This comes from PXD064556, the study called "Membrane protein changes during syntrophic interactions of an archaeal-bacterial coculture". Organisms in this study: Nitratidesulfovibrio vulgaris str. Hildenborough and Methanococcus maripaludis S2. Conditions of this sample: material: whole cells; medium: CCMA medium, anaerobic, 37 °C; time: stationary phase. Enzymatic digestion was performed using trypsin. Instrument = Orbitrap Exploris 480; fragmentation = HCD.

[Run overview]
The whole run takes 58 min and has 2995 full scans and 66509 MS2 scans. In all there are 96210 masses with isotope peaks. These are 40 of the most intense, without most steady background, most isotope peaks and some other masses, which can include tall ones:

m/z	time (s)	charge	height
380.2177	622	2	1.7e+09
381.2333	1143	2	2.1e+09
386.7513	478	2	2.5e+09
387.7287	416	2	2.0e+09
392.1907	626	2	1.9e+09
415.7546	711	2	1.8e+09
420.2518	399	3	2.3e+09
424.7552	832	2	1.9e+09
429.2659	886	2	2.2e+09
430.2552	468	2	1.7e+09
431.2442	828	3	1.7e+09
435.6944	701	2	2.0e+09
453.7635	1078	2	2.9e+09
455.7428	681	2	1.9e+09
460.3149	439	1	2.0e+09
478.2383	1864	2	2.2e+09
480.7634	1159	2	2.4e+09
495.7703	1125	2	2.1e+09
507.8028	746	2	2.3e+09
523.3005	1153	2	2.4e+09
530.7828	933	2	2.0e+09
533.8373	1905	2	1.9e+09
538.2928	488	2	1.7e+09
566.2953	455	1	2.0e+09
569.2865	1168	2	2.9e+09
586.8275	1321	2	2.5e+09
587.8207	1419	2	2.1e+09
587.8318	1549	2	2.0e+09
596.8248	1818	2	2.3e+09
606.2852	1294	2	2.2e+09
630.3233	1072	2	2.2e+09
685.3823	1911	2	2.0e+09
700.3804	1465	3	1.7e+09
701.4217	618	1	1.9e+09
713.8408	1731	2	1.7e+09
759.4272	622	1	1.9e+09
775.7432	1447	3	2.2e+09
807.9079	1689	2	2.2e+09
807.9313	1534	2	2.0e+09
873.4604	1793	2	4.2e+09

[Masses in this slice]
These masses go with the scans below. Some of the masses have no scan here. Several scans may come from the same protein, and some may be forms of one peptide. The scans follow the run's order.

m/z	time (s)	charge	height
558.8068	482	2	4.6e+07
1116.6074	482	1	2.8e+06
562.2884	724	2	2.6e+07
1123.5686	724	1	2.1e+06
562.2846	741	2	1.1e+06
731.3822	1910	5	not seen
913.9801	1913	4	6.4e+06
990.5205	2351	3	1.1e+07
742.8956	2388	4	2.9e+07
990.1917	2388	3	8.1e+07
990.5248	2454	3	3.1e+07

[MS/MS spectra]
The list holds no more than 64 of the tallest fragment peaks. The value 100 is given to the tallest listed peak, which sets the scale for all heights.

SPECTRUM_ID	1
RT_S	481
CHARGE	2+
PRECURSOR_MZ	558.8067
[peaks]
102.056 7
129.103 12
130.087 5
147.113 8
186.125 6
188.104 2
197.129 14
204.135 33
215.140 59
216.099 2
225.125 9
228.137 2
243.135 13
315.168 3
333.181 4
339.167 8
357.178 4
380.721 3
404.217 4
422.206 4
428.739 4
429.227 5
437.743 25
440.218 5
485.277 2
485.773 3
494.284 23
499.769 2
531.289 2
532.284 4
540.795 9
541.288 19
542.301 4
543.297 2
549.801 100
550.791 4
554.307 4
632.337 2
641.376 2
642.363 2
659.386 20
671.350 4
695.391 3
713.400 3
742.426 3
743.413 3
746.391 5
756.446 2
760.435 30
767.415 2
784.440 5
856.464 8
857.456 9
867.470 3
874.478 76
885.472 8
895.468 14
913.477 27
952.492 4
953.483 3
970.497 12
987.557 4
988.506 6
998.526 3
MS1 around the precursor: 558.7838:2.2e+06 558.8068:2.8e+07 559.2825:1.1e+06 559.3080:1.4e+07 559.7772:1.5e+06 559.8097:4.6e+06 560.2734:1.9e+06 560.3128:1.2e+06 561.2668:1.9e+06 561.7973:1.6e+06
Peak annotations:
147.113  y1 +K
204.135  y2 +G
333.181  y3 +E
404.217  y4 +A
659.386  y6 +VR
760.435  y7 +T
380.721  y7^2
874.478  y8 +N
437.743  y8^2
987.557  y9 +L
494.284  y9^2
243.135  b2 +EL
357.178  b3 +N
713.400  b6 +TVR
784.440  b7 +A
913.477  b8 +E
970.497  b9 +G
129.103  y1-18
130.087  y1-17
186.125  y2-18
315.168  y3-18
542.301  y5-18
641.376  y6-18
642.363  y6-17
742.426  y7-18
743.413  y7-17
856.464  y8-18
857.456  y8-17
428.739  y8-18^2
429.227  y8-17^2
485.277  y9-18^2
485.773  y9-17^2
225.125  b2-18
339.167  b3-18
440.218  b4-18
695.391  b6-18
767.415  b7-17
895.468  b8-18
952.492  b9-18
102.056  a1
215.140  a2
549.801  prec-18^2
188.104  NT-28 internal
216.099  NT internal
228.137  LN internal
Candidate sequences:
- ELNTVRAEGK - 99%
Protein: Glutamine--fructose-6-phosphate aminotransferase [isomerizing] (glmS, Q726F2, Nitratidesulfovibrio vulgaris)

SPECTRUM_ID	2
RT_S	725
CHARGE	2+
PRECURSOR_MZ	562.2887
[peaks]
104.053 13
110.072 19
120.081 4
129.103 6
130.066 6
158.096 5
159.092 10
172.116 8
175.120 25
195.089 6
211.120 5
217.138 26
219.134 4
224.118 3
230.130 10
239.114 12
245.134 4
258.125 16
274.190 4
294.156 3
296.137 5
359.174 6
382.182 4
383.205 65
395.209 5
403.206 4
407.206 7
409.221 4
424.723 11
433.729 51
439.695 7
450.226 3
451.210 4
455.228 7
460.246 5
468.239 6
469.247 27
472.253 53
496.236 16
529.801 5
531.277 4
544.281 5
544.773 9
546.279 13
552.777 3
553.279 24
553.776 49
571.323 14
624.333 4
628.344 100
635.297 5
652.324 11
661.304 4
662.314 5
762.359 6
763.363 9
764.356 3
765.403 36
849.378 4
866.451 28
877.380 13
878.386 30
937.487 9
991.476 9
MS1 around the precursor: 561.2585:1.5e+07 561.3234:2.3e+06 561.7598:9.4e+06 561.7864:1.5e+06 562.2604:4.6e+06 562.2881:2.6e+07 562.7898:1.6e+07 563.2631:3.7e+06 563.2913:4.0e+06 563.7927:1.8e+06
Peak annotations:
175.120  y1 +R
472.253  y4 +PAE
571.323  y5 +V
628.344  y6 +G
765.403  y7 +H
383.205  y7^2
866.451  y8 +T
433.729  y8^2
937.487  y9 +A
469.247  y9^2
258.125  b2 +WA
359.174  b3 +T
496.236  b4 +H
652.324  b6 +GV
455.228  y4-17
424.723  y8-18^2
460.246  y9-18^2
230.130  a2
468.239  a4
553.279  prec-18^2
553.776  prec-17^2
195.089  HG internal
211.120  TH-28 internal
239.114  TH internal
294.156  HGV internal
296.137  THG internal
110.072  imm H
159.092  imm W
Candidate sequences:
- WATHGVPAER - 99%
Protein: Glutamine--fructose-6-phosphate aminotransferase [isomerizing] (glmS, Q726F2, Nitratidesulfovibrio vulgaris)
Probably mixed in: MLDTDHYAR (2+, m/z 561.26): b2 245.134, y3 409.221, y4 546.279, y5 661.304, y6 762.359, y7 877.380

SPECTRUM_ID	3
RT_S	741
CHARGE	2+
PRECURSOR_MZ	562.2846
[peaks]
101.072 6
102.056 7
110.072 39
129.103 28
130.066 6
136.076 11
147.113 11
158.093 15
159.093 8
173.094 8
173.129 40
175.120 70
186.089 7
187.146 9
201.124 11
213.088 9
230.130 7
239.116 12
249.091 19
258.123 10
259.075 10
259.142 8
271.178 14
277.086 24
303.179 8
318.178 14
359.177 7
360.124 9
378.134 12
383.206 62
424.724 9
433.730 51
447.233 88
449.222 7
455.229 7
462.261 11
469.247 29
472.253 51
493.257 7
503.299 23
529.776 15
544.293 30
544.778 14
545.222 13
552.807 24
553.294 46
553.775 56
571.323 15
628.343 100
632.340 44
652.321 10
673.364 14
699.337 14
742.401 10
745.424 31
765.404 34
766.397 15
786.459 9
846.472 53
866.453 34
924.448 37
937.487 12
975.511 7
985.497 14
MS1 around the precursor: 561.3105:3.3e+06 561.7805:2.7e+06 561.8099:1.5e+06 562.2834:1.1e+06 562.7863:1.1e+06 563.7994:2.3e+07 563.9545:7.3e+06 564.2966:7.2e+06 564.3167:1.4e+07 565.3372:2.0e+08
Same precursor as scan 2 and at about the same time. The peaks in common include that scan's y5, y6, y7, y7^2, y8, y8^2, y9 and y9^2.
Peak annotations:
175.120  y1 +R
472.253  y4 +PAE
571.323  y5 +V
628.343  y6 +G
765.404  y7 +H
383.206  y7^2
866.453  y8 +T
433.730  y8^2
937.487  y9 +A
469.247  y9^2
258.123  b2 +WA
359.177  b3 +T
652.321  b6 +HGV
158.093  y1-17
455.229  y4-17
424.724  y8-18^2
230.130  a2
553.775  prec-17^2
173.094  AT internal
239.116  TH internal
102.056  imm E
110.072  imm H
159.093  imm W
Candidate sequences:
- WATHGVPAER - 90%
Protein: Glutamine--fructose-6-phosphate aminotransferase [isomerizing] (glmS, Q726F2, Nitratidesulfovibrio vulgaris)

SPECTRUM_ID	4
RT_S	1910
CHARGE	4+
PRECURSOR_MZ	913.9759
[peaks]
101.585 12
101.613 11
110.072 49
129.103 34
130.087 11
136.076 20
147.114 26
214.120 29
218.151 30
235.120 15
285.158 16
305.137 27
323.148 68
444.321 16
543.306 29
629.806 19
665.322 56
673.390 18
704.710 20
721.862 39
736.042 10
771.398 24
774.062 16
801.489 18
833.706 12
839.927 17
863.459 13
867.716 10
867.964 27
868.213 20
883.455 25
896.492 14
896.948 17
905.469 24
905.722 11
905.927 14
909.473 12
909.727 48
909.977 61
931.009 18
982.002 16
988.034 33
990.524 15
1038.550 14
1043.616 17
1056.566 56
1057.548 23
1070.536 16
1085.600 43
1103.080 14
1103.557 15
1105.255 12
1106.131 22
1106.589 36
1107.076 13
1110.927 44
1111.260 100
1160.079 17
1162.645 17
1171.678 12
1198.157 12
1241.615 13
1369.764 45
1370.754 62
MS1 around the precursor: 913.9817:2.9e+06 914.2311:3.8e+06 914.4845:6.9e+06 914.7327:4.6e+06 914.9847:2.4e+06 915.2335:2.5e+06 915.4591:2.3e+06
Peak annotations:
147.114  y1 +K
218.151  y2 +A
444.321  y4 +LL
673.390  y6 +ND
801.489  y7 +K
1043.616  y9 +EL
1171.678  y10 +Q
931.009  y16^2
988.034  y17^2 +N
1056.566  y18^2 +H
704.710  y18^3
1162.645  y20^2 +IV
1198.157  y21^2 +A
1110.927  y30^3
867.716  y31^4 +H
323.148  b3 +NAH
629.806  b12^2
665.322  b13^2 +A
721.862  b14^2 +I
771.398  b15^2 +V
839.927  b16^2 +H
896.948  b17^2 +N
982.002  b19^2 +GI
1038.550  b20^2 +I
1103.080  b21^2 +E
1160.079  b22^2 +N
1241.615  b23^2 +Y
1070.536  b29^3
129.103  y1-18
130.087  y1-17
305.137  b3-18
909.473  prec-18^4
909.727  prec-17^4
235.120  HP internal
285.158  NGI internal
110.072  imm H
136.076  imm Y
867.964  y31^4 iso1
868.213  y31^4 iso2
909.977  prec-17^4 iso1
1111.260  y30^3 iso1
Candidate sequences:
- NAHPHKSNDGSLAIVHNGIIENYQELKNDLLAK - 90%
Protein: Glutamine--fructose-6-phosphate aminotransferase [isomerizing] (glmS, Q726F2, Nitratidesulfovibrio vulgaris)

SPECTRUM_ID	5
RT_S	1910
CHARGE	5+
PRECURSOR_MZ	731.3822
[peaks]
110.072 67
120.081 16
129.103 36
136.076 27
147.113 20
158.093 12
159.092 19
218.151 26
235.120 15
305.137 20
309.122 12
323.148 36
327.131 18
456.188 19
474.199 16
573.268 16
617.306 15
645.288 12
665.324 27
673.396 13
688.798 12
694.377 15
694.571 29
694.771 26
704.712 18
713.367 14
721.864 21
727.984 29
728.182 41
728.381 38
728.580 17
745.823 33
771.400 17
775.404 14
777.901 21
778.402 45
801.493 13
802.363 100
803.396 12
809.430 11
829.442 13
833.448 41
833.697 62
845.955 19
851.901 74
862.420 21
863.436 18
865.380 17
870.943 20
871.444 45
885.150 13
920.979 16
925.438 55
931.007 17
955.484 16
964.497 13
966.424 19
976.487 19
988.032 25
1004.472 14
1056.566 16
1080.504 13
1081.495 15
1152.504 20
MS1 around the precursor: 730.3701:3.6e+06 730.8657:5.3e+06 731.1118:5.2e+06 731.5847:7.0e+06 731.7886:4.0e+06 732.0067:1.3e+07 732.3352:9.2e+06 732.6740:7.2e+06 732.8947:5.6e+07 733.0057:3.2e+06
The same neutral mass as scan 4, in a different charge state and at about the same time. Shared peaks include that scan's y1, y2, y6, y7, y16^2, y17^2, y18^2 and y18^3.
Peak annotations:
147.113  y1 +K
218.151  y2 +A
673.396  y6
801.493  y7 +K
845.955  y14^2
931.007  y16^2 +GI
988.032  y17^2 +N
1056.566  y18^2 +H
704.712  y18^3
323.148  b3 +NAH
573.268  b11^2
665.324  b13^2 +LA
721.864  b14^2 +I
771.400  b15^2 +V
617.306  b18^3 +HNG
129.103  y1-18
305.137  b3-18
158.093  a2
727.984  prec-17^5
110.072  imm H
136.076  imm Y
728.182  prec-17^5 iso1
728.381  prec-17^5 iso2
728.580  prec-17^5 iso3
Candidate sequences:
- NAHPHKSNDGSLAIVHNGIIENYQELKNDLLAK - 90%
Protein: Glutamine--fructose-6-phosphate aminotransferase [isomerizing] (glmS, Q726F2, Nitratidesulfovibrio vulgaris)

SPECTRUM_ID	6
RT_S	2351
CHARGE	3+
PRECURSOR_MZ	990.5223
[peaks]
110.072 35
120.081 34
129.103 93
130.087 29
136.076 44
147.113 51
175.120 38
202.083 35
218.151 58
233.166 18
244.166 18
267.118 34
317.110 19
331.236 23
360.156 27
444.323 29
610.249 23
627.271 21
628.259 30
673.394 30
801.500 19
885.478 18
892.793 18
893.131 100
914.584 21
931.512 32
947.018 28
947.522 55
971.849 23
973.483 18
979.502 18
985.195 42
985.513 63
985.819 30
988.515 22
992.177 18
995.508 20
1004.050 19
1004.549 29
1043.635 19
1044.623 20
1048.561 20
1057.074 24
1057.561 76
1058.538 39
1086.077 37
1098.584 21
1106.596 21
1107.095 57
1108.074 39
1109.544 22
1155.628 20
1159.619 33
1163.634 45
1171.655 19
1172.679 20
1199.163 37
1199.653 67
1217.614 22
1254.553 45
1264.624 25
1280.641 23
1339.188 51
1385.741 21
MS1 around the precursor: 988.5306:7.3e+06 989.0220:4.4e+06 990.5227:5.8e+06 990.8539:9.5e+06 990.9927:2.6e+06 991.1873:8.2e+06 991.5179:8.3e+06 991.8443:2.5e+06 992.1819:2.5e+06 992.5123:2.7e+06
Against scan 4, this peptide measures about 683.33 Da lighter. The peaks in common include scan 4's y1, y2, y4, y6, y7, y9 and y10.
Peak annotations:
147.113  y1 +K
218.151  y2 +A
331.236  y3 +L
444.323  y4 +L
673.394  y6 +ND
801.500  y7 +K
914.584  y8 +L
1043.635  y9 +E
1171.655  y10 +Q
988.515  y17^2
1057.074  y18^2 +H
1106.596  y19^2 +V
202.083  b2 +SN
317.110  b3 +D
1109.544  b11
129.103  y1-18
130.087  y1-17
979.502  y17-18^2
1048.561  y18-17^2
627.271  b7-18
628.259  b7-17
110.072  imm H
136.076  imm Y
Candidate sequences:
- SNDGSLAIVHN[Deamidated]GIIENYQELKNDLLAK - 60%
- SNDGSLAIVHNGIIEN[Deamidated]YQELKNDLLAK - 10%
Too few site-determining ions to place the modification firmly.
Protein: Glutamine--fructose-6-phosphate aminotransferase [isomerizing] (glmS, Q726F2, Nitratidesulfovibrio vulgaris), if the peptide is right

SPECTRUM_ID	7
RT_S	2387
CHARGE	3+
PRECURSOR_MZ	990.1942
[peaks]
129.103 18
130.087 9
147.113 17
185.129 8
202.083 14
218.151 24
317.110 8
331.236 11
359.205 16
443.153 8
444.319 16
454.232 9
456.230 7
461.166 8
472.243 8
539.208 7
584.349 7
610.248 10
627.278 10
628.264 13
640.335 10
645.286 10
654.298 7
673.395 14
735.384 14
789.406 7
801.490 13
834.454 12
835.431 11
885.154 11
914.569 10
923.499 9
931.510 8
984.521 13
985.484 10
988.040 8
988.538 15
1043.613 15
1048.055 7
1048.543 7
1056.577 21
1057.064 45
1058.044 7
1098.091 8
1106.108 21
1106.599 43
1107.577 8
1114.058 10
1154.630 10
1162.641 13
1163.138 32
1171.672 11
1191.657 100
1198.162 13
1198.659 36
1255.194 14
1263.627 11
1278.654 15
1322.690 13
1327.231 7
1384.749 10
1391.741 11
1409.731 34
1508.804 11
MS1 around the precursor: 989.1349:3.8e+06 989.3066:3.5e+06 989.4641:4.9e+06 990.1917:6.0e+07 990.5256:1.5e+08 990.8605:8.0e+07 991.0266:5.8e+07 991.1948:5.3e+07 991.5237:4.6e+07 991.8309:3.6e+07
Compared with scan 4, this peptide measures about 684.31 Da lighter. The peaks in common include that scan's y6, y7, y9, y10, y17^2, y18^2, y20^2 and y21^2.
Peak annotations:
147.113  y1 +K
218.151  y2 +A
331.236  y3 +L
444.319  y4 +L
673.395  y6 +ND
801.490  y7 +K
914.569  y8 +L
1043.613  y9 +E
1171.672  y10 +Q
789.406  y13^2 +ENY
988.040  y17^2
1056.577  y18^2 +H
1106.108  y19^2 +V
1162.641  y20^2 +I
1198.162  y21^2 +A
202.083  b2 +SN
317.110  b3 +D
461.166  b5 +GS
645.286  b7 +LA
1278.654  b13
1391.741  b14 +I
129.103  y1-18
130.087  y1-17
1154.630  y10-17
1048.055  y18-17^2
443.153  b5-18
627.278  b7-18
628.264  b7-17
984.521  prec-17^3
988.538  y17^2 iso1
1163.138  y20^2 iso1
Candidate sequences:
- SNDGSLAIVHNGIIENYQELKNDLLAK - 99%
Protein: Glutamine--fructose-6-phosphate aminotransferase [isomerizing] (glmS, Q726F2, Nitratidesulfovibrio vulgaris)
Probably mixed in: AIASEVSMPFIVYNVPSR (2+, m/z 990.53): b2 185.129, y3 359.205, b5 472.243, y6 735.384, y7 834.454, y10 1191.657, y12 1409.731, y13 1508.804

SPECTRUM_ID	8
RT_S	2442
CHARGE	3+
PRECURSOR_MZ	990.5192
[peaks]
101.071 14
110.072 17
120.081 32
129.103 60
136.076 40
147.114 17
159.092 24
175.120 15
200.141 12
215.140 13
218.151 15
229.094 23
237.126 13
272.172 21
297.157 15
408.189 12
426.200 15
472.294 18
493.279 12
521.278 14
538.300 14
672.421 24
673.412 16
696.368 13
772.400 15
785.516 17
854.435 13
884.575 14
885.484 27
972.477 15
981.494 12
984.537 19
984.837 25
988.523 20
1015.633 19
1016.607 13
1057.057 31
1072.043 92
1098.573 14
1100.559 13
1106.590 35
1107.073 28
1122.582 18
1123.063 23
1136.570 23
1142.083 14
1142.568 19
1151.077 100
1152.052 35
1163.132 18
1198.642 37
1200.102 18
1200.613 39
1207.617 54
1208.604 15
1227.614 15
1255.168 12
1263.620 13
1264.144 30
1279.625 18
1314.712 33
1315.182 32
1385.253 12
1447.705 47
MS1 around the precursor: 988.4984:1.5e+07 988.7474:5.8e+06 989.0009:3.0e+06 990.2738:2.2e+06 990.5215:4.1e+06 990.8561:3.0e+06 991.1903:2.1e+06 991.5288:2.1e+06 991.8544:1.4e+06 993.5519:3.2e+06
Relative to scan 7, the neutral mass is about 0.97 Da heavier. Shared peaks include that scan's y1 and y2. Shifted by that mass, divided by the ion's charge: that scan's b13 to 1279.625, y17^2 to 988.523, y18^2 to 1057.057, y19^2 to 1106.590, y20^2 to 1163.132.
Peak annotations:
147.114  y1 +K
218.151  y2 +A
988.523  y17^2
1057.057  y18^2 +H
1106.590  y19^2 +V
1163.132  y20^2 +I
1198.642  y21^2 +A
1279.625  b13
1263.620  b23^2
129.103  y1-18
200.141  y2-18
984.837  prec-17^3
101.071  imm Q
110.072  imm H
136.076  imm Y
Candidate sequences:
- SNDGSLAIVHN[Deamidated]GIIENYQELKNDLLAK - 80%
Protein: Glutamine--fructose-6-phosphate aminotransferase [isomerizing] (glmS, Q726F2, Nitratidesulfovibrio vulgaris), if the peptide is right

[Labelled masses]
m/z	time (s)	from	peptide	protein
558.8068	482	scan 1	ELNTVRAEGK	glmS
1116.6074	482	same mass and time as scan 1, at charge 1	ELNTVRAEGK	glmS
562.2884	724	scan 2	WATHGVPAER	glmS
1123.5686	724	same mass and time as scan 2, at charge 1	WATHGVPAER	glmS
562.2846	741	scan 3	WATHGVPAER	glmS
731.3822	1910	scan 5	NAHPHKSNDGSLAIVHNGIIENYQELKNDLLAK	glmS
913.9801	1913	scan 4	NAHPHKSNDGSLAIVHNGIIENYQELKNDLLAK	glmS
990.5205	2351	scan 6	SNDGSLAIVHN[Deamidated]GIIENYQELKNDLLAK (uncertain)	glmS, if the peptide is right
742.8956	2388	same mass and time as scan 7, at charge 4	SNDGSLAIVHNGIIENYQELKNDLLAK	glmS
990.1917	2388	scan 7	SNDGSLAIVHNGIIENYQELKNDLLAK	glmS
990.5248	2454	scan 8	SNDGSLAIVHN[Deamidated]GIIENYQELKNDLLAK (uncertain)	glmS, if the peptide is right

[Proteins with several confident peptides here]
- Scans 1, 2, 3, 4, 5 and 7: 4 peptides of Glutamine--fructose-6-phosphate aminotransferase [isomerizing] (glmS, Q726F2, Nitratidesulfovibrio vulgaris). These scans cover residues 41-50 and 75-117 of its 607 residues. Scans 6 and 8 may belong here too.